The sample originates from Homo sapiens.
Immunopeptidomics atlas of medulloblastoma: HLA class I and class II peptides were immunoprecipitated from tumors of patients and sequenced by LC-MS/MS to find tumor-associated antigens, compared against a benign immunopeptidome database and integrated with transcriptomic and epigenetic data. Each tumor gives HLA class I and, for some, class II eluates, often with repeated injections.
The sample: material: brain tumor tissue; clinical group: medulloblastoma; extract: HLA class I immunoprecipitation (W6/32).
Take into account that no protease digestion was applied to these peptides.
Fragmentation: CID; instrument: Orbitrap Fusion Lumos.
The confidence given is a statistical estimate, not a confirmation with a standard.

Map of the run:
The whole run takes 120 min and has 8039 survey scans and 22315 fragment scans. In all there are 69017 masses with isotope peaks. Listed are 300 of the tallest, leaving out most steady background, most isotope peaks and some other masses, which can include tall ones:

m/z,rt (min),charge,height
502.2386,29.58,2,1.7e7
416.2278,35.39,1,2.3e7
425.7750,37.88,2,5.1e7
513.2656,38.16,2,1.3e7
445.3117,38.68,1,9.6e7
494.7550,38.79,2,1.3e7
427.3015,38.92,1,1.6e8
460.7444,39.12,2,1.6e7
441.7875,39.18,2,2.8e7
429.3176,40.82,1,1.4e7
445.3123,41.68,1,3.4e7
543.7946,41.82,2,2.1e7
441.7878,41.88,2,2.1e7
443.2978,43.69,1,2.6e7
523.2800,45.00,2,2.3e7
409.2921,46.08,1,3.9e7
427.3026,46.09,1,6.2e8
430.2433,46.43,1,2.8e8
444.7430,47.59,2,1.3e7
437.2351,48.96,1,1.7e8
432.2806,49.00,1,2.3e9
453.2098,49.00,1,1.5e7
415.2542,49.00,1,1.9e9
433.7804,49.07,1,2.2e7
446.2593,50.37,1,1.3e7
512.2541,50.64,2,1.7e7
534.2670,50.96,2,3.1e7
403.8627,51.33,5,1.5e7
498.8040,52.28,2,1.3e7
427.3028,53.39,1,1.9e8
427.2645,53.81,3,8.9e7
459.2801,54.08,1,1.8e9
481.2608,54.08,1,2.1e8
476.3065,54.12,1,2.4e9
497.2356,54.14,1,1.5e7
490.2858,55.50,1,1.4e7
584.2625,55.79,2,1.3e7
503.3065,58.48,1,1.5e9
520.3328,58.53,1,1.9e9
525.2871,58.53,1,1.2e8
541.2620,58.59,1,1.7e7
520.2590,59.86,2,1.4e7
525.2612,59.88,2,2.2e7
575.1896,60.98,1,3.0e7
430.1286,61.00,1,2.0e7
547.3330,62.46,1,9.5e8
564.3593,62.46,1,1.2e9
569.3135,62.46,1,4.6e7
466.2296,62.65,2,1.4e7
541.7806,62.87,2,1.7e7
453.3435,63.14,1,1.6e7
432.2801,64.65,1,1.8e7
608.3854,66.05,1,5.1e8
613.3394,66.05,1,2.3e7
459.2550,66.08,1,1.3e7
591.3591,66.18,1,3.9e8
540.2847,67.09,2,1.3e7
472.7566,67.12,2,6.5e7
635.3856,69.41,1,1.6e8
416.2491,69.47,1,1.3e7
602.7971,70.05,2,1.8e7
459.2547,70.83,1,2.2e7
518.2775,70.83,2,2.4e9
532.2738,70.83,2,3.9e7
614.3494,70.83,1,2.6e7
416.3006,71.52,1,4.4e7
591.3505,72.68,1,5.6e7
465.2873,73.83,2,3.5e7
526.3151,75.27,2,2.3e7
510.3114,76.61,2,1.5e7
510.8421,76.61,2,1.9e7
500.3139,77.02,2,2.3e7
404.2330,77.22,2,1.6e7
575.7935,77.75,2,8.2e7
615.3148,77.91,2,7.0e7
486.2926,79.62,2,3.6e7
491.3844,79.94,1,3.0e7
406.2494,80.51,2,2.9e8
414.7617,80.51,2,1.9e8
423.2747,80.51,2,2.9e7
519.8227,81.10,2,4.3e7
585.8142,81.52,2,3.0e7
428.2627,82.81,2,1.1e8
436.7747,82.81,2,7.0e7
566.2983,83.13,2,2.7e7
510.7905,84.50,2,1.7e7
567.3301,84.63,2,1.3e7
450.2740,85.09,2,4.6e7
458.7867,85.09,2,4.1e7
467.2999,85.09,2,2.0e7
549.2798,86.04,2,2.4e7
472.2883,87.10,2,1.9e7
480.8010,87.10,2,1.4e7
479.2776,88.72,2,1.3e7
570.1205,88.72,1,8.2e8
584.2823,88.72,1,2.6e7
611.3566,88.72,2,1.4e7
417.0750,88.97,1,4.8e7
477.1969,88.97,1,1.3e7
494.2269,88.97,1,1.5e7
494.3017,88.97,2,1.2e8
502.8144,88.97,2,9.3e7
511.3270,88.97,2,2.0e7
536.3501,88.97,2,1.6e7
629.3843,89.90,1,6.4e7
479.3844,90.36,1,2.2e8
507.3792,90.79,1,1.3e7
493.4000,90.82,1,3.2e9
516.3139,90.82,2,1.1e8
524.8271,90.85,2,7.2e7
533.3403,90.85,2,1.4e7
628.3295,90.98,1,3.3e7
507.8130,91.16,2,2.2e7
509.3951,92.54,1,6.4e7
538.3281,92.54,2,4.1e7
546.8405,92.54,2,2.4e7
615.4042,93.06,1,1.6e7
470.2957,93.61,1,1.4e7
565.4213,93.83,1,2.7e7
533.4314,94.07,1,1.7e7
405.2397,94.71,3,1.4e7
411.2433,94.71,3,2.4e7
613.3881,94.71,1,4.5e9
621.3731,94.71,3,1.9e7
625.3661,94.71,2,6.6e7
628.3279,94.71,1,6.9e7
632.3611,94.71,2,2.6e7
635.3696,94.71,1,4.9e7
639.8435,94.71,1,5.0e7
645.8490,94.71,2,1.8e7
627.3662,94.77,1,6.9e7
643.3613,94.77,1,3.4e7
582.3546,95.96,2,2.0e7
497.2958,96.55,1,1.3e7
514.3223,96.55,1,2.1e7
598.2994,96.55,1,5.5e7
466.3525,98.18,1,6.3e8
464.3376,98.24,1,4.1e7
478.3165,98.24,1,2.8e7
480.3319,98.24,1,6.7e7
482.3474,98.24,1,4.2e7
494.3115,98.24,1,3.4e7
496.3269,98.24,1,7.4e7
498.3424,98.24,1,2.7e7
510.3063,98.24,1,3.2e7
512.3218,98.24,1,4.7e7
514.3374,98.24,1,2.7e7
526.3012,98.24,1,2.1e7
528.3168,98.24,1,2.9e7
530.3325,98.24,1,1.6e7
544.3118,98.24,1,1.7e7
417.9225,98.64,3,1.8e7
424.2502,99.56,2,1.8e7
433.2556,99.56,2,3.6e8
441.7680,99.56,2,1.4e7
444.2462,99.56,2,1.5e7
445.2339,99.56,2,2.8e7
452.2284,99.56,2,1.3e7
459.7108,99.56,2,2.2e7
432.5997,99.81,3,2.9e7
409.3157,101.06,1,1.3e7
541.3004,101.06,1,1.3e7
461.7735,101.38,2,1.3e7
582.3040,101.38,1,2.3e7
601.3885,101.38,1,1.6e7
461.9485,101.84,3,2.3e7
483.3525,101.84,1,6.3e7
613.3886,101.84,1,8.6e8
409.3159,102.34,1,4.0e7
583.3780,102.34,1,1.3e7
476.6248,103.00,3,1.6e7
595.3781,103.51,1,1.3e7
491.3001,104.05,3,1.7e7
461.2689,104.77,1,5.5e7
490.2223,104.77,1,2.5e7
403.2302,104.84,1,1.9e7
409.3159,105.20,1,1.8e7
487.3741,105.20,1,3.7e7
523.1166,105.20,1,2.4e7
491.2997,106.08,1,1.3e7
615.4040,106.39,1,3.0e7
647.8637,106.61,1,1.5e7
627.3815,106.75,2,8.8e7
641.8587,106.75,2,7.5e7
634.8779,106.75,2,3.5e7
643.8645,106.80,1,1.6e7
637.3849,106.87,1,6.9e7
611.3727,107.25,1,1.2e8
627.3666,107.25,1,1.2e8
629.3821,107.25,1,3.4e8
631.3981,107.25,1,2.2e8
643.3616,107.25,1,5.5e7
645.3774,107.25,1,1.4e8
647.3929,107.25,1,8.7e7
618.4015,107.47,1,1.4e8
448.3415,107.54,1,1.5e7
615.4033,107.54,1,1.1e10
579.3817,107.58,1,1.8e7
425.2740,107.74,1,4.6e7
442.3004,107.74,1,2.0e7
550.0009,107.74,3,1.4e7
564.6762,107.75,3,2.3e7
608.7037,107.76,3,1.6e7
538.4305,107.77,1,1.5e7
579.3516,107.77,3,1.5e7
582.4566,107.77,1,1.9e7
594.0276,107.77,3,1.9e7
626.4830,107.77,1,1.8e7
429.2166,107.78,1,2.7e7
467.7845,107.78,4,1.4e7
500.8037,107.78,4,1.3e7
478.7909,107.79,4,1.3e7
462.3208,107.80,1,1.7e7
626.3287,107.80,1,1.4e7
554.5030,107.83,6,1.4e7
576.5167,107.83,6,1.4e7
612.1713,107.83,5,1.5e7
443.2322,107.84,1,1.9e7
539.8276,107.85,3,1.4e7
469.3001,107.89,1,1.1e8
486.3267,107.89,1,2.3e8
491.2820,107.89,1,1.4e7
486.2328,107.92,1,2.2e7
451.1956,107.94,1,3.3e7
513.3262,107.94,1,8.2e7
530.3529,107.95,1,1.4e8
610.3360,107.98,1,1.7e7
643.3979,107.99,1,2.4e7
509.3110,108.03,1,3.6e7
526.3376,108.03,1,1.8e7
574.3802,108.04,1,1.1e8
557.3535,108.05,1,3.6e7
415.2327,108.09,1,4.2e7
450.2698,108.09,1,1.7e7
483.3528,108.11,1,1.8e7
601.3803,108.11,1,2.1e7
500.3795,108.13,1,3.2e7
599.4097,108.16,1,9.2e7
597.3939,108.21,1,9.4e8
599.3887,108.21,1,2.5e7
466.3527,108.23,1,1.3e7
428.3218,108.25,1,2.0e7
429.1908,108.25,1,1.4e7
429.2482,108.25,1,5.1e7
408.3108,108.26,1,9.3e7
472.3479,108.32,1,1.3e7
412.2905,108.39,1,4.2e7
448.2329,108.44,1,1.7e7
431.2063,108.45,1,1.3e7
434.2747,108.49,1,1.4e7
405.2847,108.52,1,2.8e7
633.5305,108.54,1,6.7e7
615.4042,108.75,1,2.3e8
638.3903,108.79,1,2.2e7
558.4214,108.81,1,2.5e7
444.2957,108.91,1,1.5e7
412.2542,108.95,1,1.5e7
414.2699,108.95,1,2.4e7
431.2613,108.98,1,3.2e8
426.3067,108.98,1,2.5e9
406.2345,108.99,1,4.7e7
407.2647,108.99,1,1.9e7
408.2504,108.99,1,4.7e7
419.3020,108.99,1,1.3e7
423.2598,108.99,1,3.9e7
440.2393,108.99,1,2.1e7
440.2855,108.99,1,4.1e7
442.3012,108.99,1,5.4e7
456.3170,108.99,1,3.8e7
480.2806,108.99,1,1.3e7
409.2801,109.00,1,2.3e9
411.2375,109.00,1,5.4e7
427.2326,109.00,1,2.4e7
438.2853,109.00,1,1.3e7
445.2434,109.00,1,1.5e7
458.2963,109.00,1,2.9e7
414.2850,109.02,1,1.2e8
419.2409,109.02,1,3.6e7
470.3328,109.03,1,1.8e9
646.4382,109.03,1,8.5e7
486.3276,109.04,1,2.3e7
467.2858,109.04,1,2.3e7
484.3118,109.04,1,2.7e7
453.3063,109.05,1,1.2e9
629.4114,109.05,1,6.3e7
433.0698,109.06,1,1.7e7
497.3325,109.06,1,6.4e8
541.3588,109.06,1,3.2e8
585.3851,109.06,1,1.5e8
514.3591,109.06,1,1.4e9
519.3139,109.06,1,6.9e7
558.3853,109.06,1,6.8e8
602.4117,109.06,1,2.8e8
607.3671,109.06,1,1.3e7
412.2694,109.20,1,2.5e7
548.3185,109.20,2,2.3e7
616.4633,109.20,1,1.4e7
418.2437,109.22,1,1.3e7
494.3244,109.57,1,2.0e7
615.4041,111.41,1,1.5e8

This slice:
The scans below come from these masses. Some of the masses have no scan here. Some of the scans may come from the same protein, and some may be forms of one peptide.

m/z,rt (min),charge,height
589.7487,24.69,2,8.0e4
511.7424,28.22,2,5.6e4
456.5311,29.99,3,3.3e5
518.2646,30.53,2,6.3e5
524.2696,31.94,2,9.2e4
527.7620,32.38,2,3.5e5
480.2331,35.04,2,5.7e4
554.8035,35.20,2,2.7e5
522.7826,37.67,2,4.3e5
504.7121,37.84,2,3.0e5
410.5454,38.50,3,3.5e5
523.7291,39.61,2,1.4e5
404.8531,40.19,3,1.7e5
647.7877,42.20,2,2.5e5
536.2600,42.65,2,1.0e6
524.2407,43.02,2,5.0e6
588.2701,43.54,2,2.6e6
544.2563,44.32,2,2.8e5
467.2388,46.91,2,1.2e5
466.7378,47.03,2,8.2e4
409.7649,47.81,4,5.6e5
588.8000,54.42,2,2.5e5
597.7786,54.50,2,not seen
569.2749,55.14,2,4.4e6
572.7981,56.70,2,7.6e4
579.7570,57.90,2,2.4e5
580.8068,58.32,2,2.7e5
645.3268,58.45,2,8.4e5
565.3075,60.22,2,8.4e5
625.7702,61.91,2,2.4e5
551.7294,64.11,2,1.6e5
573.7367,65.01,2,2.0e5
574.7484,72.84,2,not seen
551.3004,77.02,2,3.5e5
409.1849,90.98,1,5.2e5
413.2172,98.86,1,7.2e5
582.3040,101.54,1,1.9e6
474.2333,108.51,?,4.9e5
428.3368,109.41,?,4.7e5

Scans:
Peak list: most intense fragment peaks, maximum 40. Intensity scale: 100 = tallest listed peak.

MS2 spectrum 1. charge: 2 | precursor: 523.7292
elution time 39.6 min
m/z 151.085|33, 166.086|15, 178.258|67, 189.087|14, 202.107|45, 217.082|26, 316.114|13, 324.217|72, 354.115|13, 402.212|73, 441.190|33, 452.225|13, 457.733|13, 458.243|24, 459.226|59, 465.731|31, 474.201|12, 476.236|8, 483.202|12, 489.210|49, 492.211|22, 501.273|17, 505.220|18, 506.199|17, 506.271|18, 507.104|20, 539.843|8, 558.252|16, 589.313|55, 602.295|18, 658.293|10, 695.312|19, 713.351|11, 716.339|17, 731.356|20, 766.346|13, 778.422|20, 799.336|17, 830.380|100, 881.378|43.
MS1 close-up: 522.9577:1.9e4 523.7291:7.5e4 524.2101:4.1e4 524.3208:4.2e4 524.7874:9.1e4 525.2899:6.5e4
Assignment: SENNLHADF - 0.99
Protein: Dedicator of cytokinesis protein 10 (DOCK10, Q96BY6)
Annotated peaks:
166.086	y1
189.087	a2
217.082	b2
441.190	b8++
489.210	y4
558.252	b5
602.295	y5
695.312	b6
716.339	y6
766.346	b7
830.380	y7
881.378	b8

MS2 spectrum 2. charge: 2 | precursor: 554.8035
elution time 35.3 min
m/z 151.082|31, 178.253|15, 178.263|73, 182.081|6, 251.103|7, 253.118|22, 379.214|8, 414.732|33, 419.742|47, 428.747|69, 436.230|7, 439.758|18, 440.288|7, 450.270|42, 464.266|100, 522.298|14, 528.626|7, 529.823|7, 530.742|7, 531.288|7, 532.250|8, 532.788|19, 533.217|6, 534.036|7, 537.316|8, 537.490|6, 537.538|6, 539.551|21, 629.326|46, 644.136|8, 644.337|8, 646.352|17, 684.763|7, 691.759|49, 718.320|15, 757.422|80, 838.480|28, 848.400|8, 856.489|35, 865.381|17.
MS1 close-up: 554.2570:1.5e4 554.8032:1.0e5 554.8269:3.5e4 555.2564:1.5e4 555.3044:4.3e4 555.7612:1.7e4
Assignment: TERELKVAY - 0.99
Protein: KN motif and ankyrin repeat domain-containing protein 2 (KANK2, Q63ZY3)
Annotated peaks:
182.081	y1
253.118	y2
379.214	b6++
419.742	b7-H2O++
428.747	b7++
439.758	y7++
464.266	b8++
629.326	b5
757.422	b6
838.480	b7-H2O
856.489	b7

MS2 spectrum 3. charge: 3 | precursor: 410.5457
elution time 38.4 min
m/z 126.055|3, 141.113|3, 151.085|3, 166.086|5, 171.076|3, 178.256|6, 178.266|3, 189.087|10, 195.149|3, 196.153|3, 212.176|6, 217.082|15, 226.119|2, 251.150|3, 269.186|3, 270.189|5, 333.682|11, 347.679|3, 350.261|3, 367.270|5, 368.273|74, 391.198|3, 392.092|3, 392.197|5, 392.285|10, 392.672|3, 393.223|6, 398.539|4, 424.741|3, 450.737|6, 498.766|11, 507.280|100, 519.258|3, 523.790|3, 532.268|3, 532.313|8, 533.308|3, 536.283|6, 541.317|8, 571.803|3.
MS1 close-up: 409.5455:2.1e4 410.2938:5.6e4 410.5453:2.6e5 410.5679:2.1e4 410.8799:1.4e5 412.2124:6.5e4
Assignment: SEIHNLQNKF - 0.99
Protein: CDK5 regulatory subunit-associated protein 2 (CDK5RAP2, Q96SN8)
Annotated peaks:
166.086	y1
189.087	a2
217.082	b2
251.150	internal-IH
347.679	b6++
391.198	y3-NH3
450.737	y7++
498.766	y8-NH3++
507.280	y8++
519.258	y4-NH3
536.283	y4
571.803	y9++

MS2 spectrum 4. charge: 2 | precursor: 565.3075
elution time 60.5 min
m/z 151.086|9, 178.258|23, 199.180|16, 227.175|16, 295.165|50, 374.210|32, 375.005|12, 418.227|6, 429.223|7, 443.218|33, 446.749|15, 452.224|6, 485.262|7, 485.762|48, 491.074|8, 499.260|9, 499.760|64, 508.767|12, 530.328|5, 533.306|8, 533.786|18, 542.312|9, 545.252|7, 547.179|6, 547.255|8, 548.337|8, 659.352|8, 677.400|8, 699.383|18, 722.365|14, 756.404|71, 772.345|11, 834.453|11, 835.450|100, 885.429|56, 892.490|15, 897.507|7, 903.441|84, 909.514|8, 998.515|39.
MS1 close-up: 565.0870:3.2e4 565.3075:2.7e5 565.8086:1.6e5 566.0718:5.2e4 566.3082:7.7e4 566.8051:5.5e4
Assignment: IIM(ox)PHNIYL - 0.99
Protein: Natural resistance-associated macrophage protein 1 (SLC11A1, P49279)
Annotated peaks:
199.180	a2
227.175	b2
295.165	y2
374.210	b3
418.227	b7++
452.224	y7++
499.760	b8++
508.767	y8++
533.306	parent-CH4SO++
659.352	y5
722.365	b6
756.404	y6
835.450	b7
903.441	y7
998.515	b8

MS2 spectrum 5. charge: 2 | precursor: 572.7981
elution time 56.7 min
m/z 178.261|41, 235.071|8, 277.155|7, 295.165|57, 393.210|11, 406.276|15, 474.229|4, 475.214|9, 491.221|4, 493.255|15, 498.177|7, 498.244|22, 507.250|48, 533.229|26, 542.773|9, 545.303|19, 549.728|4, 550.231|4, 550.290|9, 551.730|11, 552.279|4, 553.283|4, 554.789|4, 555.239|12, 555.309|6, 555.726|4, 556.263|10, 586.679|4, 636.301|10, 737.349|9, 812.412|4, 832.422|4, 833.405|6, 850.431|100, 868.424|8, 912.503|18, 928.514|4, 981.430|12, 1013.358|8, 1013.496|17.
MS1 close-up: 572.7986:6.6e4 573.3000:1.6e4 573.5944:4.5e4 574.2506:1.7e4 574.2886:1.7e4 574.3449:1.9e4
Assignment: SEKQYTIYI - 0.99
Protein: E3 ubiquitin-protein ligase RING1 (RING1, Q06587) (or a close relative)
Annotated peaks:
277.155	y2-H2O
295.165	y2
498.244	b8-H2O++
507.250	b8++
636.301	b5
737.349	b6
832.422	b7-H2O
833.405	b7-NH3
850.431	b7
928.514	y7
1013.496	b8

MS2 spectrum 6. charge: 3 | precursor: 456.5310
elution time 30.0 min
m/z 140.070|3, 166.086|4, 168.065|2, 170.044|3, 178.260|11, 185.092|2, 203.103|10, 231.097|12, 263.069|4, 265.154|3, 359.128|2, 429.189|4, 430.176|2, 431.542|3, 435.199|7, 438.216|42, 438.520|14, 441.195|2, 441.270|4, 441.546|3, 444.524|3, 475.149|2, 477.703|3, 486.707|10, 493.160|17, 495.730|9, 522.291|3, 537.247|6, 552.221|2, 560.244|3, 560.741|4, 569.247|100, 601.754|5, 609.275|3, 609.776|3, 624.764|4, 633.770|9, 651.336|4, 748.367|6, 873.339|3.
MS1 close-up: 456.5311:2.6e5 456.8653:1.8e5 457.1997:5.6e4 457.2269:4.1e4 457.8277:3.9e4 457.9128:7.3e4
Assignment: TEM(ox)DSHEEKVF - 0.99
Protein: Coatomer subunit delta (ARCN1, P48444)
Annotated peaks:
166.086	y1
203.103	a2
231.097	b2
263.069	internal-M(ox)D
265.154	y2
359.128	b6++
435.199	parent-CH4SO+++
438.216	y7++
475.149	b4-H2O
493.160	b4
495.730	y8++
522.291	y4
537.247	y9-CH4SO++
552.221	b9++
560.244	y9-H2O++
560.741	y9-H2O++ iso1
569.247	y9++
601.754	b10++
624.764	y10-H2O++
633.770	y10++
651.336	y5

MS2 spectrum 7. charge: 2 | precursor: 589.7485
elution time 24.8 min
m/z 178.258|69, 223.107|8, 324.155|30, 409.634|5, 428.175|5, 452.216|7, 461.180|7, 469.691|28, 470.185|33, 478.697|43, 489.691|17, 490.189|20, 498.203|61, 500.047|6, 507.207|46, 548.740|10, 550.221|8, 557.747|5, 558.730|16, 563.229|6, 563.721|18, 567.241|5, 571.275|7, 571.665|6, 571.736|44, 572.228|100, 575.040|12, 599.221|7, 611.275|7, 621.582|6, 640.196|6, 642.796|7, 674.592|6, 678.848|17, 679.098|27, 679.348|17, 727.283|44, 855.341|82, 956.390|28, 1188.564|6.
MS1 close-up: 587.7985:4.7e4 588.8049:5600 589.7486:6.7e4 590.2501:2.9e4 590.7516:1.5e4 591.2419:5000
Assignment: M(ox)EHANQQTGF - 0.99
Protein: G protein pathway suppressor 2 (GPS2, Q13227)
Annotated peaks:
223.107	y2
324.155	y3
428.175	b7++
452.216	y4
469.691	b8-H2O++
470.185	b8-NH3++
478.697	b8++
498.203	b9-H2O++
507.207	b9++
557.747	parent-CH4SO++
599.221	b5
727.283	b6
855.341	b7
956.390	b8

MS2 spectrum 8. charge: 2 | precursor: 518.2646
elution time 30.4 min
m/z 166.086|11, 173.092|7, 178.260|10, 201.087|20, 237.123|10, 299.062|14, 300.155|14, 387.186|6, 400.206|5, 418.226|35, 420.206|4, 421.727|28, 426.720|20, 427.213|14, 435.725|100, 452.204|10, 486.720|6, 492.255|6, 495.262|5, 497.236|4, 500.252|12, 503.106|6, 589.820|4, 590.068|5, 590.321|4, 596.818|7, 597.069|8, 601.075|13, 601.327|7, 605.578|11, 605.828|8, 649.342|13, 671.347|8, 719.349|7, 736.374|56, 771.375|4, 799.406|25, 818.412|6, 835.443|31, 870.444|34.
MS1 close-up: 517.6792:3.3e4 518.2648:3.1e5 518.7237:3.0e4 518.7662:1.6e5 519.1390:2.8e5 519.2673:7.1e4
Assignment: AEVSQRQAF - 0.99
Protein: Adenylate cyclase type 6 (ADCY6, O43306) (or a close relative)
Annotated peaks:
166.086	y1
173.092	a2
201.087	b2
237.123	y2
300.155	b3
387.186	b4
400.206	b7++
418.226	y7++
426.720	b8-H2O++
427.213	b8-NH3++
435.725	b8++
497.236	b5-H2O
649.342	y5
671.347	b6
719.349	y6-NH3
736.374	y6
799.406	b7
818.412	y7-NH3
835.443	y7
870.444	b8

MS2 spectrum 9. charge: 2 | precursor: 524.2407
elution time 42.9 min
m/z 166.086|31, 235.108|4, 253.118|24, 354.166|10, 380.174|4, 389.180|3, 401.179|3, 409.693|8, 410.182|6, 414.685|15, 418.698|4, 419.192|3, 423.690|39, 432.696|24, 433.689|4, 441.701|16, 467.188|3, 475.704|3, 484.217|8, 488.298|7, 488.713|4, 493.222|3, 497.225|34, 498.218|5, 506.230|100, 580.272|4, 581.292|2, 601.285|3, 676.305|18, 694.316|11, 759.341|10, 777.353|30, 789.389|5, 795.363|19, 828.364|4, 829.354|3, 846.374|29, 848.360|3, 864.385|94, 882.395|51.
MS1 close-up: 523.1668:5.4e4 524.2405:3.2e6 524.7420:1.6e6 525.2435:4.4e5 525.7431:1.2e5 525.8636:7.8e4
Assignment: EEAHLNTSF - 0.99
Protein: MOB kinase activator 1A (MOB1A, Q9H8S9) (or a close relative)
Annotated peaks:
166.086	y1
235.108	y2-H2O
253.118	y2
354.166	y3
389.180	b7-H2O++
432.696	b8-H2O++
441.701	b8++
467.188	b4
580.272	b5
581.292	y5
676.305	b6-H2O
694.316	b6
777.353	b7-H2O
789.389	y7
795.363	b7
864.385	b8-H2O
882.395	b8

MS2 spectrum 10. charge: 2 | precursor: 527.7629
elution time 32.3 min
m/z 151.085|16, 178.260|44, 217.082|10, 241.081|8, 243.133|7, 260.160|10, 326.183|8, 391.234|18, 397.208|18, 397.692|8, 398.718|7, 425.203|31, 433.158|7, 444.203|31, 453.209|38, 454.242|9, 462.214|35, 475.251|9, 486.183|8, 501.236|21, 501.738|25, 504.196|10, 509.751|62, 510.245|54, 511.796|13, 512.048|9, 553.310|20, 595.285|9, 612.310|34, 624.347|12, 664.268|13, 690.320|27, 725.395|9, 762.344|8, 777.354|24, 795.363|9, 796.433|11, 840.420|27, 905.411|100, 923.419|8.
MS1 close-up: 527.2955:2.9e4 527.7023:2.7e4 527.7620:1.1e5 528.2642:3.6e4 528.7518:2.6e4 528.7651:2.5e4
Assignment: EEAIHQSQL - 0.99
Protein: Outer dense fiber protein 2 (ODF2, Q5BJF6)
Annotated peaks:
241.081	b2-H2O
243.133	y2-NH3
260.160	y2
398.718	y7++
425.203	b4-H2O
453.209	b8-H2O++
462.214	b8++
475.251	y4
595.285	y5-NH3
612.310	y5
690.320	b6-H2O
725.395	y6
777.354	b7-H2O
795.363	b7
796.433	y7
905.411	b8-H2O
923.419	b8

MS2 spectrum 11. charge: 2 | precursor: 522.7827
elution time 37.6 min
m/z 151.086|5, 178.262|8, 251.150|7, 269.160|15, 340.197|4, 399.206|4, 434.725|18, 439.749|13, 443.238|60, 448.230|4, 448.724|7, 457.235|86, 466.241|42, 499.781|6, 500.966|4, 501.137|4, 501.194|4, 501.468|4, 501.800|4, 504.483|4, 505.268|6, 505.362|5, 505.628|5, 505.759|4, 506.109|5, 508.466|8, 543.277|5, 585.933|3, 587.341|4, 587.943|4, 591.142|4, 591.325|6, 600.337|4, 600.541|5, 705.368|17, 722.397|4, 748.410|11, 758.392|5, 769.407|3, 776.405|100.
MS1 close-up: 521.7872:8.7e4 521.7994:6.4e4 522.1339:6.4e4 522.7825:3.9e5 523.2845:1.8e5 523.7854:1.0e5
Assignment: RYASINAHL - 0.99
Protein: Casein kinase I isoform alpha (CSNK1A1, P48729) (or a close relative)
Annotated peaks:
251.150	y2-H2O
269.160	y2
340.197	y3
448.230	b8-H2O++
448.724	b8-NH3++
457.235	b8++
591.325	b5
705.368	b6
748.410	a7
758.392	b7-H2O
776.405	b7

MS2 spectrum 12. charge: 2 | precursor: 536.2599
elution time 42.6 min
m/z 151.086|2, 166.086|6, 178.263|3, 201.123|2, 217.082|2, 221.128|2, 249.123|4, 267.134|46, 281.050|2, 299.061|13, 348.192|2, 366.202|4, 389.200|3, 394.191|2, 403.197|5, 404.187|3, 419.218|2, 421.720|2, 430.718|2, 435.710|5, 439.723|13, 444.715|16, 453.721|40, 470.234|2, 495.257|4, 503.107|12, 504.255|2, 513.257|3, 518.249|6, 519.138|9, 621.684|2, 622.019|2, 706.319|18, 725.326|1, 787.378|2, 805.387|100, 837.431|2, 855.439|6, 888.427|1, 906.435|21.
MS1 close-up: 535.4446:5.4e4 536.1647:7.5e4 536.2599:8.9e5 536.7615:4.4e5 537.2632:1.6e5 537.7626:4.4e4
Assignment: SESRM(ox)VVTF - 0.99
Protein: General transcription factor II-I (GTF2I, P78347)
Annotated peaks:
166.086	y1
201.123	internal-VT
217.082	b2
249.123	y2-H2O
267.134	y2
348.192	y3-H2O
366.202	y3
394.191	b7-H2O++
403.197	b7++
419.218	y7-H2O++
444.715	b8-H2O++
453.721	b8++
706.319	b6
787.378	b7-H2O
805.387	b7
837.431	y7-H2O
855.439	y7
888.427	b8-H2O
906.435	b8

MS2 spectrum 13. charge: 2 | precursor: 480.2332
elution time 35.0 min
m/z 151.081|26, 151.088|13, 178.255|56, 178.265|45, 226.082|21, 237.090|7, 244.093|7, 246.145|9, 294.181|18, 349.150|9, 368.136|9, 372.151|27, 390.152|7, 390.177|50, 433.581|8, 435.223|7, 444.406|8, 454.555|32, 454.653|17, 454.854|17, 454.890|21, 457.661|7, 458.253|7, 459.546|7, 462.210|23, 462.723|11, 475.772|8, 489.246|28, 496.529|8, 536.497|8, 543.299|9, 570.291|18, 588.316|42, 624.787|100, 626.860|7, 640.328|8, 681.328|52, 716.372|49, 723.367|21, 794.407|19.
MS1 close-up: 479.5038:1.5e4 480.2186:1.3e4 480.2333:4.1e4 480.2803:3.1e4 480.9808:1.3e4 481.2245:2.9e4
Assignment: NEQVVFSH - 0.98
Protein: E3 SUMO-protein ligase RanBP2 (RANBP2, P49792) (or a close relative)
Annotated peaks:
226.082	b2-H2O
244.093	b2
372.151	b3
390.177	y3
489.246	y4
570.291	b5
588.316	y5
716.372	y6

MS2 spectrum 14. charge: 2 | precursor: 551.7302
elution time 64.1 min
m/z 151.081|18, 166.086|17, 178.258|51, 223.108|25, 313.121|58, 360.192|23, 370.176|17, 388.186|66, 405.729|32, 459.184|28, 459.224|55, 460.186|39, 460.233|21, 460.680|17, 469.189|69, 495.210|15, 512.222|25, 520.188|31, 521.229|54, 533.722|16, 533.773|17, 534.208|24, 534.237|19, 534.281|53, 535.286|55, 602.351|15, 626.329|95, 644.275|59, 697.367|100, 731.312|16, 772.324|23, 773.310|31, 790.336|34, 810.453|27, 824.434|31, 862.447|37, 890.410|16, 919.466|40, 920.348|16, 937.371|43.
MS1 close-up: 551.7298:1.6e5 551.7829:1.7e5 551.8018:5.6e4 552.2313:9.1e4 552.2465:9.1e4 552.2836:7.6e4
Assignment: QENSPSFM(ox)F - 0.99
Protein: E3 SUMO-protein ligase RanBP2 (RANBP2, P49792)
Annotated peaks:
166.086	y1
313.121	y2
459.184	b4
460.186	y3
644.275	y5
731.312	y6
772.324	b7-H2O
773.310	b7-NH3
790.336	b7
920.348	b8-NH3
937.371	b8
Likely interfering peptide: EYIAKQFGF [z=2] - y2 223.108, y3 370.176, y5 626.329, y6 697.367, y7 810.453

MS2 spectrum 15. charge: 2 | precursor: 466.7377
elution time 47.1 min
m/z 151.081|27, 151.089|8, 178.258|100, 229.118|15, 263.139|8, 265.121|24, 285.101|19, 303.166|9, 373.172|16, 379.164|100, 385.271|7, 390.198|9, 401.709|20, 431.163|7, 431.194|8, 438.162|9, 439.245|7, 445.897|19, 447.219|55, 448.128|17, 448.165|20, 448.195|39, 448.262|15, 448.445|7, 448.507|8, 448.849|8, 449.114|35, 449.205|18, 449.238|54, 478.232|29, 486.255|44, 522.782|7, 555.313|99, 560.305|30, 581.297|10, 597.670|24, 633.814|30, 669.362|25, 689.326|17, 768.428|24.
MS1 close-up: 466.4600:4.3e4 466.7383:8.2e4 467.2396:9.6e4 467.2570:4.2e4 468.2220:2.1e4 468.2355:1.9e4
Assignment: AEATLGSGNL - 0.90
Protein: MOB kinase activator 1A (MOB1A, Q9H8S9) (or a close relative)
Annotated peaks:
229.118	y2-NH3
303.166	y3
373.172	b4
390.198	y4
447.219	y5
486.255	b5
560.305	y6

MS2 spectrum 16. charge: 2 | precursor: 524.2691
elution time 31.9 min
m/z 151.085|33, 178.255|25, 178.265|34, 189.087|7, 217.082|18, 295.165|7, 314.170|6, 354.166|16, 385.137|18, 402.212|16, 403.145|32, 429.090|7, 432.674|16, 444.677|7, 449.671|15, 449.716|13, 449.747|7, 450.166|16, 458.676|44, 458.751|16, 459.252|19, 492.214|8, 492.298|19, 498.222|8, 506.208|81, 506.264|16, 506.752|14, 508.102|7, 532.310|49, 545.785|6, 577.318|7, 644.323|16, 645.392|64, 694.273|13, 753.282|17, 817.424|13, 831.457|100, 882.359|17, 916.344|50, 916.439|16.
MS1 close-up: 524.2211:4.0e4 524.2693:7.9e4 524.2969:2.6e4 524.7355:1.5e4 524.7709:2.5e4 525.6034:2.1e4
Assignment: SEGEIKSGQL - 0.99
Protein: Biotin--protein ligase (HLCS, P50747)
Annotated peaks:
189.087	a2
217.082	b2
385.137	b4-H2O
403.145	b4
449.716	b9-H2O++
498.222	b5-H2O
532.310	y5
644.323	b6
645.392	y6
831.457	y8
916.439	b9

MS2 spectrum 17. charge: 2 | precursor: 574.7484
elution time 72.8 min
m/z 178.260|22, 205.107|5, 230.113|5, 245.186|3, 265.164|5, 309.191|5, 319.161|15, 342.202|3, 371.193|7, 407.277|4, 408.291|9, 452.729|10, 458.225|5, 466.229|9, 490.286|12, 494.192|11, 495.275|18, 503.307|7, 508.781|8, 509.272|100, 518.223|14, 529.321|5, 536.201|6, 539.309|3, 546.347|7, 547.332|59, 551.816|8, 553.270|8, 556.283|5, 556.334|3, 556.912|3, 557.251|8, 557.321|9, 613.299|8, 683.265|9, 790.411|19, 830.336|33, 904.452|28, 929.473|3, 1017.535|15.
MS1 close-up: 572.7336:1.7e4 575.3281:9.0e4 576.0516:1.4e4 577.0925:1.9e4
Assignment: DEYQFFTQA - 0.90
Protein: Importin-8 (IPO8, O15397)
Annotated peaks:
319.161	y3
466.229	y4
536.201	b4
613.299	y5
683.265	b5
830.336	b6

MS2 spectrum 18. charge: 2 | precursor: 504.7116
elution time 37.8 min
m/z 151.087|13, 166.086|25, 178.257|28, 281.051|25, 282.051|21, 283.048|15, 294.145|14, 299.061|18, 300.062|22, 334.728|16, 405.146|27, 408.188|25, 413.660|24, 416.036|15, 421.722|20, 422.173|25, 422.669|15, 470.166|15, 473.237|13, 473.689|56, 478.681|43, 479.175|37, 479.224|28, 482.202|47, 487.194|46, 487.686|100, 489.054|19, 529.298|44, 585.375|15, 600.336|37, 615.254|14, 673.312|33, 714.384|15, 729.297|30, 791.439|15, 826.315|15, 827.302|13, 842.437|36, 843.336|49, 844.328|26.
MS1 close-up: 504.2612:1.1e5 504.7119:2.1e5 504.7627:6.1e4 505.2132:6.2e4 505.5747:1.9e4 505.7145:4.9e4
Assignment: NEHSFNNF - 0.90
Protein: Adenylate cyclase type 6 (ADCY6, O43306) (or a close relative)
Annotated peaks:
166.086	y1
413.660	b7-NH3++
422.173	b7++
615.254	b5
729.297	b6
826.315	b7-NH3
843.336	b7
Likely interfering peptide: SEKALANQF [z=2] - y2 294.145, y3 408.188, y4 479.224, b5 529.298, b6 600.336, b7 714.384, y7 791.439, b8 842.437

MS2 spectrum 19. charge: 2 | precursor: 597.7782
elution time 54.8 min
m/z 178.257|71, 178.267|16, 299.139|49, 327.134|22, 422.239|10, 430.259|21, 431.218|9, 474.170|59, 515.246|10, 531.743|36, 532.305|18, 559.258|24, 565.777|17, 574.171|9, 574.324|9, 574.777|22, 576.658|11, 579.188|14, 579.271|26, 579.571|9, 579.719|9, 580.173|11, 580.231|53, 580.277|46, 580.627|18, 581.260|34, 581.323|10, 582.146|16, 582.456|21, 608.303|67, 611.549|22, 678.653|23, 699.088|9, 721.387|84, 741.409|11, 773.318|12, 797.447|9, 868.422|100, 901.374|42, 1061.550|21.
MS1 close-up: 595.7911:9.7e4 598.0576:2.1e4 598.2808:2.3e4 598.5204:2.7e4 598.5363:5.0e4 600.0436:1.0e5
Assignment: YYM(ox)IGEQKF - 0.99
Protein: Nicotinamide N-methyltransferase (NNMT, P40261)
Annotated peaks:
299.139	a2
327.134	b2
422.239	y3
474.170	b3
565.777	parent-CH4SO++
580.277	b5-CH4SO
608.303	y5
721.387	y6
773.318	b6
868.422	y7
901.374	b7

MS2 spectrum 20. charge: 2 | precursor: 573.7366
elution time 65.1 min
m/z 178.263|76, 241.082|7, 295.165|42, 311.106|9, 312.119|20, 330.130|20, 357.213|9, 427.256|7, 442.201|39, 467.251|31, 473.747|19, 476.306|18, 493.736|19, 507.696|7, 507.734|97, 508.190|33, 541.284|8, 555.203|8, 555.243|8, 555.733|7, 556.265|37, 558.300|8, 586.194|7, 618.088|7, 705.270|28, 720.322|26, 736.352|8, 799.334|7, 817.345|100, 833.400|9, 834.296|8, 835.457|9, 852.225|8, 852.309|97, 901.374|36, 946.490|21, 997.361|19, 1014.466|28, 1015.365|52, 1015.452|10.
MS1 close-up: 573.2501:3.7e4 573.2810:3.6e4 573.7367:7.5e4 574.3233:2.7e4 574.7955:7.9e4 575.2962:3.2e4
Assignment: EEAPDYM(ox)YL - 0.99
Protein: Casein kinase I isoform alpha (CSNK1A1, P48729)
Annotated peaks:
241.082	b2-H2O
295.165	y2
311.106	internal-YM(ox)
312.119	b3-H2O
330.130	b3
442.201	y3
705.270	b6
799.334	y6-H2O
817.345	y6
834.296	b7-H2O
852.309	b7
997.361	b8-H2O
1015.365	b8

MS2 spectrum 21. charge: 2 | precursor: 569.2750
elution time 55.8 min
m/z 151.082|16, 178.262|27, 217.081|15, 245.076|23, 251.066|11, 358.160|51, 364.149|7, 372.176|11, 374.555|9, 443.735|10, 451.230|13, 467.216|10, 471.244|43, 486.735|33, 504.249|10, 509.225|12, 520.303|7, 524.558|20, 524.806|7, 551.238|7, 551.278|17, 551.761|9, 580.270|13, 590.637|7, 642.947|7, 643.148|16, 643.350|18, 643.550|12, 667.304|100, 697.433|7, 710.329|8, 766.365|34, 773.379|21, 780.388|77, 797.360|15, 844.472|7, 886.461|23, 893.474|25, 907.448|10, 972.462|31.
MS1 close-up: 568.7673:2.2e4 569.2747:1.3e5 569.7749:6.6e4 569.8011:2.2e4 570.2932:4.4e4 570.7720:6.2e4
Assignment: DEIISEERF - 0.99
Protein: Adenylate cyclase type 6 (ADCY6, O43306)
Annotated peaks:
217.081	a2
245.076	b2
358.160	b3
451.230	y3
471.244	b4
486.735	b8++
580.270	y4
667.304	y5
780.388	y6
893.474	y7
972.462	b8

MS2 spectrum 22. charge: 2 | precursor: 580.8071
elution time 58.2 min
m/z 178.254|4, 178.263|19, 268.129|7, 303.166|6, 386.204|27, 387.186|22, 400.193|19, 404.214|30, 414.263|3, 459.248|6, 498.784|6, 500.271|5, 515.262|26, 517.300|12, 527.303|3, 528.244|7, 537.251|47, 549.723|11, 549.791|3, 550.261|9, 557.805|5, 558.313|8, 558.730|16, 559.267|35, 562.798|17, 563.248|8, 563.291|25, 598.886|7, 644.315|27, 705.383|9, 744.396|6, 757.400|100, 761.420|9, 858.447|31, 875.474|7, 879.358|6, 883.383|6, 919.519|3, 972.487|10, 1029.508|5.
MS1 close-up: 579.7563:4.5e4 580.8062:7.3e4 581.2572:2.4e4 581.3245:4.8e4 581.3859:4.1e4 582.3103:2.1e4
Assignment: RENPFLTNGI - 0.99
Protein: Disabled homolog 2 (DAB2, P98082)
Annotated peaks:
303.166	y3
386.204	y4-H2O
387.186	y4-NH3
400.193	b3
404.214	y4
500.271	y5-NH3
515.262	b9++
517.300	y5
644.315	b5
744.396	y7-NH3
757.400	b6
761.420	y7
858.447	b7
972.487	b8
1029.508	b9

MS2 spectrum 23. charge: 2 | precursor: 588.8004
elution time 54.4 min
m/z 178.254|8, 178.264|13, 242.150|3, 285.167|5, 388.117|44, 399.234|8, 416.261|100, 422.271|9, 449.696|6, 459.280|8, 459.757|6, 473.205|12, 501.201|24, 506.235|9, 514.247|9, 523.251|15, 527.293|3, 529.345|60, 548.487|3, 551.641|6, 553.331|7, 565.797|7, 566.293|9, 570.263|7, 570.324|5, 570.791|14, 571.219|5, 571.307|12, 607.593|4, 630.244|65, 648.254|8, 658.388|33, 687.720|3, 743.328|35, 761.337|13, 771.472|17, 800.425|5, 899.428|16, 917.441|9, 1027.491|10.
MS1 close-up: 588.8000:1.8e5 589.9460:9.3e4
Assignment: EEM(ox)LEIRQL - 0.99
Protein: GTP-binding protein 4 (GTPBP4, Q9BZE4)
Annotated peaks:
242.150	y2-H2O
285.167	internal-RQ
388.117	b3-H2O
399.234	y3-NH3
416.261	y3
459.757	y7++
501.201	b4-H2O
514.247	b8-H2O++
523.251	b8++
527.293	internal-EIRQ
529.345	y4
630.244	b5-H2O
648.254	b5
658.388	y5
743.328	b6-H2O
761.337	b6
771.472	y6
899.428	b7-H2O
917.441	b7
1027.491	b8-H2O

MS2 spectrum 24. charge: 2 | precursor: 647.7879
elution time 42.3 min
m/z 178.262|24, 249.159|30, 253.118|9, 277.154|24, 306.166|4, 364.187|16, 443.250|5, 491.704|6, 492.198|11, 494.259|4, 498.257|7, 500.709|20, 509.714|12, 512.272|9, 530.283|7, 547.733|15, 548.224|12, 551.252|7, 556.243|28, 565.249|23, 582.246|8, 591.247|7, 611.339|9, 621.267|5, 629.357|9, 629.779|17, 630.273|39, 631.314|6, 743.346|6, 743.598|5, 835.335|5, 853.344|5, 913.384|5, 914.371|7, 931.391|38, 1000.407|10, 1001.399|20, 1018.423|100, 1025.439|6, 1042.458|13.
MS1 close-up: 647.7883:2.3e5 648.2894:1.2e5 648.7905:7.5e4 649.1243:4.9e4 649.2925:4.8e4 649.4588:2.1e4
Assignment: IYSPDHTNNSF - 0.99
Protein: Transcription factor 4 (TCF4, P15884)
Annotated peaks:
249.159	a2
253.118	y2
277.154	b2
364.187	b3
500.709	y9-H2O++
509.714	y9++
556.243	b10-H2O++
565.249	b10++
582.246	y5
591.247	y10++
913.384	y8-H2O
914.371	y8-NH3
931.391	y8
1000.407	y9-H2O
1001.399	y9-NH3
1018.423	y9
1025.439	b9-NH3
1042.458	b9

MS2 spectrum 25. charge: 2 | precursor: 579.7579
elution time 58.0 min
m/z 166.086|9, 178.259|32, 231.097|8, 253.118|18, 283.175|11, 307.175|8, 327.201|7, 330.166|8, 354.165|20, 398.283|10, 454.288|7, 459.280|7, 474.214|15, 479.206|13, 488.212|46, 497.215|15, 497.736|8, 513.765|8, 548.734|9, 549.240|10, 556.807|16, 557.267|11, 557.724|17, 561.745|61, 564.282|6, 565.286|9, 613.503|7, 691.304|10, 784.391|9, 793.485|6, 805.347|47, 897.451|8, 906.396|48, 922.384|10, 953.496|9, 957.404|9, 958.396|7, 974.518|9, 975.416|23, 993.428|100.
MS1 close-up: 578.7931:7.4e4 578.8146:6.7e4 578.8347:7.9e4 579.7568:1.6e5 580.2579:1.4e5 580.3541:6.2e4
Compared with scan 9, this peptide measures about 111.03 Da heavier. Shared peaks include scan 9's y1, y2 and y3. Shifted by that mass, divided by the ion's charge: scan 9's b5 to 691.304 (b6 here), b6 to 805.347 (b7 here), b7 to 906.396 (b8 here), b8 to 993.428 (b9 here), b8++ to 497.215 (b9++ here).
Assignment: (pyro)-QEEAHLNTSF - 0.85
Protein: MOB kinase activator 1A (MOB1A, Q9H8S9) (or a close relative)
Annotated peaks:
166.086	y1
253.118	y2
354.165	y3
488.212	b9-H2O++
497.215	b9++
691.304	b6
805.347	b7
906.396	b8
975.416	b9-H2O
993.428	b9

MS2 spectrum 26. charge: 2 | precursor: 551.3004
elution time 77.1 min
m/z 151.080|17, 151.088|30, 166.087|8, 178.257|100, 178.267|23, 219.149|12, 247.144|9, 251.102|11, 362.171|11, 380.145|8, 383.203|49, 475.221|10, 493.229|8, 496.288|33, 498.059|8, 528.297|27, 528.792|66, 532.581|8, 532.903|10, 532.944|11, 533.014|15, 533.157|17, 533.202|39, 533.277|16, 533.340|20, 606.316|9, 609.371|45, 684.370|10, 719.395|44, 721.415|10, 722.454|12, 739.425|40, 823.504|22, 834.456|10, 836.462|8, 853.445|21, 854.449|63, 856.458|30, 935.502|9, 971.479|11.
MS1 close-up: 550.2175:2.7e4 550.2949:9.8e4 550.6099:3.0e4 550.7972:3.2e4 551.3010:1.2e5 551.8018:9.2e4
Assignment: DYTILLHNI - 0.99
Protein: Latexin (LXN, Q9BS40)
Annotated peaks:
251.102	a2
380.145	b3
383.203	y3
475.221	b4-H2O
493.229	b4
496.288	y4
606.316	b5
609.371	y5
719.395	b6
722.454	y6
823.504	y7
856.458	b7

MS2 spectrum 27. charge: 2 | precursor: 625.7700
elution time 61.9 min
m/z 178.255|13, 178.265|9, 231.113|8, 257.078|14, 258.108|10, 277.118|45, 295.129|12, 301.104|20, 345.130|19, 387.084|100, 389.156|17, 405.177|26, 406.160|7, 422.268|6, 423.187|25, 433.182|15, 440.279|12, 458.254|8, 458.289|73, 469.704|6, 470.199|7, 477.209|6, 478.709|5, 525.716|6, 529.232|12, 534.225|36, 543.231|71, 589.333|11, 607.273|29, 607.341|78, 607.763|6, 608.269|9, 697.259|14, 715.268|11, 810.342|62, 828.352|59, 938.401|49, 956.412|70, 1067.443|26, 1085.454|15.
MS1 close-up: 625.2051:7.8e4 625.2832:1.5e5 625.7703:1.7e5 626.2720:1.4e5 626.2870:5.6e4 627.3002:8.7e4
Assignment: EEGHDFIQEF - 0.90
Protein: Cytosolic Fe-S cluster assembly factor NUBP2 (NUBP2, Q9Y5Y2)
Annotated peaks:
258.108	internal-QE
277.118	y2-H2O
295.129	y2
405.177	y3-H2O
406.160	y3-NH3
423.187	y3
469.704	b8-H2O++
470.199	b8-NH3++
478.709	b8++
534.225	b9-H2O++
543.231	b9++
697.259	b6-H2O
715.268	b6
810.342	b7-H2O
828.352	b7
938.401	b8-H2O
956.412	b8
1067.443	b9-H2O
1085.454	b9

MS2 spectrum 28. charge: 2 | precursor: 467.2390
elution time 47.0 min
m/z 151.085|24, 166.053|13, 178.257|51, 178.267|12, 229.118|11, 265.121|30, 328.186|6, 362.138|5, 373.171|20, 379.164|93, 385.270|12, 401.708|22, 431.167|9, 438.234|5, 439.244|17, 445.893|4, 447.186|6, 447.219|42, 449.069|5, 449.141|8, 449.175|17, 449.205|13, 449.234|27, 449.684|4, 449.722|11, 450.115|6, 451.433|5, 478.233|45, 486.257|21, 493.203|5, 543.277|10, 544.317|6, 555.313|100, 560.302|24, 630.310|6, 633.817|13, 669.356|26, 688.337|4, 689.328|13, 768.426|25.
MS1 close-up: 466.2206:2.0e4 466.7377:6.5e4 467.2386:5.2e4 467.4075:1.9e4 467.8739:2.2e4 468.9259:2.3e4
Assignment: VEVQVNVM(ox) - 0.80; alternatively LDNLVNVM(ox) - 0.20
More than one peptide fits the precursor and some of the fragments.
Protein: Cytosolic acyl coenzyme A thioester hydrolase (ACOT7, O00154), if the peptide is right
Annotated peaks (top candidate):
166.053	y1
229.118	b2
265.121	y2
328.186	b3
362.138	y3-NH3
379.164	y3
438.234	b4-H2O
478.233	y4
555.313	b5
669.356	b6
688.337	y6-NH3
768.426	b7
Likely interfering peptide: AEATLGSGNL [z=2] - b4 373.171, y5 447.219, b5 486.257, b6 543.277, y6 560.302, b7 630.310

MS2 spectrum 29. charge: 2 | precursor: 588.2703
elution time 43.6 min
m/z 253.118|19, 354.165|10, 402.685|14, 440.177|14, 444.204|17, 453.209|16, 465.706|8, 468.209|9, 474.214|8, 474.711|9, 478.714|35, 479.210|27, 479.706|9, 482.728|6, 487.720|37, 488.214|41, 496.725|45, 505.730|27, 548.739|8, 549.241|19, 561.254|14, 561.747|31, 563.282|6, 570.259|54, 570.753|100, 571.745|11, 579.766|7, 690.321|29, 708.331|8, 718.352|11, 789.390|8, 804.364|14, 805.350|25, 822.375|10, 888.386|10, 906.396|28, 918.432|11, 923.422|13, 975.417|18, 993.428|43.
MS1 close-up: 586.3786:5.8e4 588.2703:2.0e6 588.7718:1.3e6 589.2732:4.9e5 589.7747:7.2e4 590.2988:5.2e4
Relative to scan 25, the neutral mass is about 17.02 Da heavier. The peaks in common include scan 25's y2 and y3. Moved by the same mass, divided by the ion's charge: that scan's b6 to 708.331, b7 to 822.375, b8 to 923.422, b9++ to 505.730.
Assignment: QEEAHLNTSF - 0.99
Protein: MOB kinase activator 1A (MOB1A, Q9H8S9) (or a close relative)
Annotated peaks:
253.118	y2
354.165	y3
402.685	b7-H2O++
440.177	b4-H2O
453.209	b8-H2O++
468.209	y4
496.725	b9-H2O++
505.730	b9++
563.282	y5-H2O
690.321	b6-H2O
708.331	b6
718.352	y6
789.390	y7
804.364	b7-H2O
805.350	b7-NH3
822.375	b7
906.396	b8-NH3
918.432	y8
923.422	b8
993.428	b9-NH3

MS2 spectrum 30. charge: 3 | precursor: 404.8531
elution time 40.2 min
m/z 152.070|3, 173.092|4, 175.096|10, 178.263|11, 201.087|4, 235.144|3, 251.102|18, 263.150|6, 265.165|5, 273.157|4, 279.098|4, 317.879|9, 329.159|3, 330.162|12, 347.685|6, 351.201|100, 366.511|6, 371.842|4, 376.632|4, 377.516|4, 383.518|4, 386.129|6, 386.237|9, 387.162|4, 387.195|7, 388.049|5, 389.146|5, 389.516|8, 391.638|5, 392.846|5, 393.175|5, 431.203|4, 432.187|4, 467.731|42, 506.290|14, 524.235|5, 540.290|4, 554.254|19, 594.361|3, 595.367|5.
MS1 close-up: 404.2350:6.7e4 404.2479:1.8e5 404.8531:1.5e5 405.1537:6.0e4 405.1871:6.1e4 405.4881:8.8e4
Assignment: DYM(ox)RSLHQF - 0.90
Protein: Protein ITPRID1 (ITPRID1, Q6ZRS4)
Annotated peaks:
251.102	a2
279.098	b2
366.511	y8+++
383.518	parent-CH4SO+++
431.203	y3
467.731	y7++
524.235	b8++

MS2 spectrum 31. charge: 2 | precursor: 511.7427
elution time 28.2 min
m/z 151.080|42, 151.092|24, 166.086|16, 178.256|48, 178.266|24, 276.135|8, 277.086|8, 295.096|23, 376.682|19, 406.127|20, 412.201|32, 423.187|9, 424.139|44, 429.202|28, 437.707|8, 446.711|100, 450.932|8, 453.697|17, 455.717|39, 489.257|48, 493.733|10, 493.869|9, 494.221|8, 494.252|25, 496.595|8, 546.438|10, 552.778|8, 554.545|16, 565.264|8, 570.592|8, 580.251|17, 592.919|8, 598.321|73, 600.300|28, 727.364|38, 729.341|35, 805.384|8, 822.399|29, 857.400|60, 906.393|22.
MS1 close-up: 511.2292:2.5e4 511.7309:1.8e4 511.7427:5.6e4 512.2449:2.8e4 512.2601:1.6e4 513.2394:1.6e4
Assignment: AEEKAAEQF - 0.99
Protein: G patch domain-containing protein 11 (GPATCH11, Q8N954)
Annotated peaks:
166.086	y1
276.135	y2-H2O
423.187	y3
429.202	b8++
494.221	y4
565.264	y5
600.300	b6
729.341	b7
822.399	y7
857.400	b8

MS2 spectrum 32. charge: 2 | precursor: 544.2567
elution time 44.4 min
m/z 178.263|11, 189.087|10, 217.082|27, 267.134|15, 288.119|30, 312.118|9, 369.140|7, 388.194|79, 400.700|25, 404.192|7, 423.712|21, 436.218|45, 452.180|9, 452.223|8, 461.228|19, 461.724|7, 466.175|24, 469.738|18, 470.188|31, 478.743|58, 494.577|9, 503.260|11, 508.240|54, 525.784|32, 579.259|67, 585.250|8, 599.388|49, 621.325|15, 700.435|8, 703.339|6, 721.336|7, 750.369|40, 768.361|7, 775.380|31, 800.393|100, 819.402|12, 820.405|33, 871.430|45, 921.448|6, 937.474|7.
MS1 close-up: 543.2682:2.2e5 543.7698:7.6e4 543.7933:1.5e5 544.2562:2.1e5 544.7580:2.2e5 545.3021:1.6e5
Assignment: SEAPAEVTHF - 0.99
Protein: Tetratricopeptide repeat protein 33 (TTC33, Q6PID6)
Annotated peaks:
189.087	a2
217.082	b2
288.119	b3
400.700	y7++
404.192	y3
436.218	y8++
503.260	y4
585.250	b6
703.339	y6
800.393	y7
871.430	y8

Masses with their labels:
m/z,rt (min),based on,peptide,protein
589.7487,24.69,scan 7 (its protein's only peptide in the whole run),M(ox)EHANQQTGF,GPS2 (rests on one peptide)
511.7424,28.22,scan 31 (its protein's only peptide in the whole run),AEEKAAEQF,GPATCH11 (rests on one peptide)
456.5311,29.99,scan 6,TEM(ox)DSHEEKVF,ARCN1
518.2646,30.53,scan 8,AEVSQRQAF,ADCY6 (or a close relative)
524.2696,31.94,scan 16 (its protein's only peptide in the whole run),SEGEIKSGQL,HLCS (rests on one peptide)
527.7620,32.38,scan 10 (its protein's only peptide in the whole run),EEAIHQSQL,ODF2 (rests on one peptide)
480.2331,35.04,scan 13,NEQVVFSH,RANBP2 (or a close relative)
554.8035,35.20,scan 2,TERELKVAY,KANK2
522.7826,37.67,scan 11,RYASINAHL,CSNK1A1 (or a close relative)
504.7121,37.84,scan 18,NEHSFNNF,ADCY6 (or a close relative)
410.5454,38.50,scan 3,SEIHNLQNKF,CDK5RAP2
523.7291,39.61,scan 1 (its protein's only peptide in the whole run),SENNLHADF,DOCK10 (rests on one peptide)
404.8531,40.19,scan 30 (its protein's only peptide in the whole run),DYM(ox)RSLHQF,ITPRID1 (rests on one peptide)
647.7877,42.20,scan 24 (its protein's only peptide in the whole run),IYSPDHTNNSF,TCF4 (rests on one peptide)
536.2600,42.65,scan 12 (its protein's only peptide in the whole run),SESRM(ox)VVTF,GTF2I (rests on one peptide)
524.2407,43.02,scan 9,EEAHLNTSF,MOB1A (or a close relative)
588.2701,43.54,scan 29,QEEAHLNTSF,MOB1A (or a close relative)
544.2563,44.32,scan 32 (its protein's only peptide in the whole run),SEAPAEVTHF,TTC33 (rests on one peptide)
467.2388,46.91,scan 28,VEVQVNVM(ox) (uncertain),"ACOT7, if the peptide is right"
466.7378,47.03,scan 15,AEATLGSGNL,MOB1A (or a close relative)
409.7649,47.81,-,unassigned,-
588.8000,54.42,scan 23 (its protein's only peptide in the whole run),EEM(ox)LEIRQL,GTPBP4 (rests on one peptide)
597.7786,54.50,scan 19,YYM(ox)IGEQKF,NNMT
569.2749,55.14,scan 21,DEIISEERF,ADCY6
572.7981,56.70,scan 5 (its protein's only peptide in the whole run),SEKQYTIYI,RING1 (or a close relative) (rests on one peptide)
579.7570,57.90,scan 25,(pyro)-QEEAHLNTSF,MOB1A (or a close relative)
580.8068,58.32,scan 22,RENPFLTNGI,DAB2
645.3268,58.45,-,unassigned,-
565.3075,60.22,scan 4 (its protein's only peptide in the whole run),IIM(ox)PHNIYL,SLC11A1 (rests on one peptide)
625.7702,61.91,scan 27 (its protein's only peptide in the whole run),EEGHDFIQEF,NUBP2 (rests on one peptide)
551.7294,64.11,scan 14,QENSPSFM(ox)F,RANBP2
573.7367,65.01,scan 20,EEAPDYM(ox)YL,CSNK1A1
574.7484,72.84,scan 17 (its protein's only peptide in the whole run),DEYQFFTQA,IPO8 (rests on one peptide)
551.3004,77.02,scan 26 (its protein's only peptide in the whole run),DYTILLHNI,LXN (rests on one peptide)
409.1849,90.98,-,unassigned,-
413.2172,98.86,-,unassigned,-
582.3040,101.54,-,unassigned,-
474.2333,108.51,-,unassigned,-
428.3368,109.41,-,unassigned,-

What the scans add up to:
- Scans 8, 18 and 21: 3 peptides of Adenylate cyclase type 6 (ADCY6, O43306). These scans cover residues 310-318, 1016-1024 and 1074-1081 of its 1168 residues. 2 of the peptides could also come from a close relative.
- Scans 9, 15, 25 and 29: 3 peptides of MOB kinase activator 1A (MOB1A, Q9H8S9). These scans cover residues 32-41 and 174-183 of its 216 residues. Each could also come from a close relative.
- Scans 11 and 20: 2 peptides of Casein kinase I isoform alpha (CSNK1A1, P48729). These scans cover residues 186-194 and 269-277 of its 337 residues. 1 of the peptides could also come from a close relative.
- Scans 13 and 14: 2 peptides of E3 SUMO-protein ligase RanBP2 (RANBP2, P49792). These scans cover residues 1866-1874 and 2328-2335 of its 3224 residues. 1 of the peptides could also come from a close relative.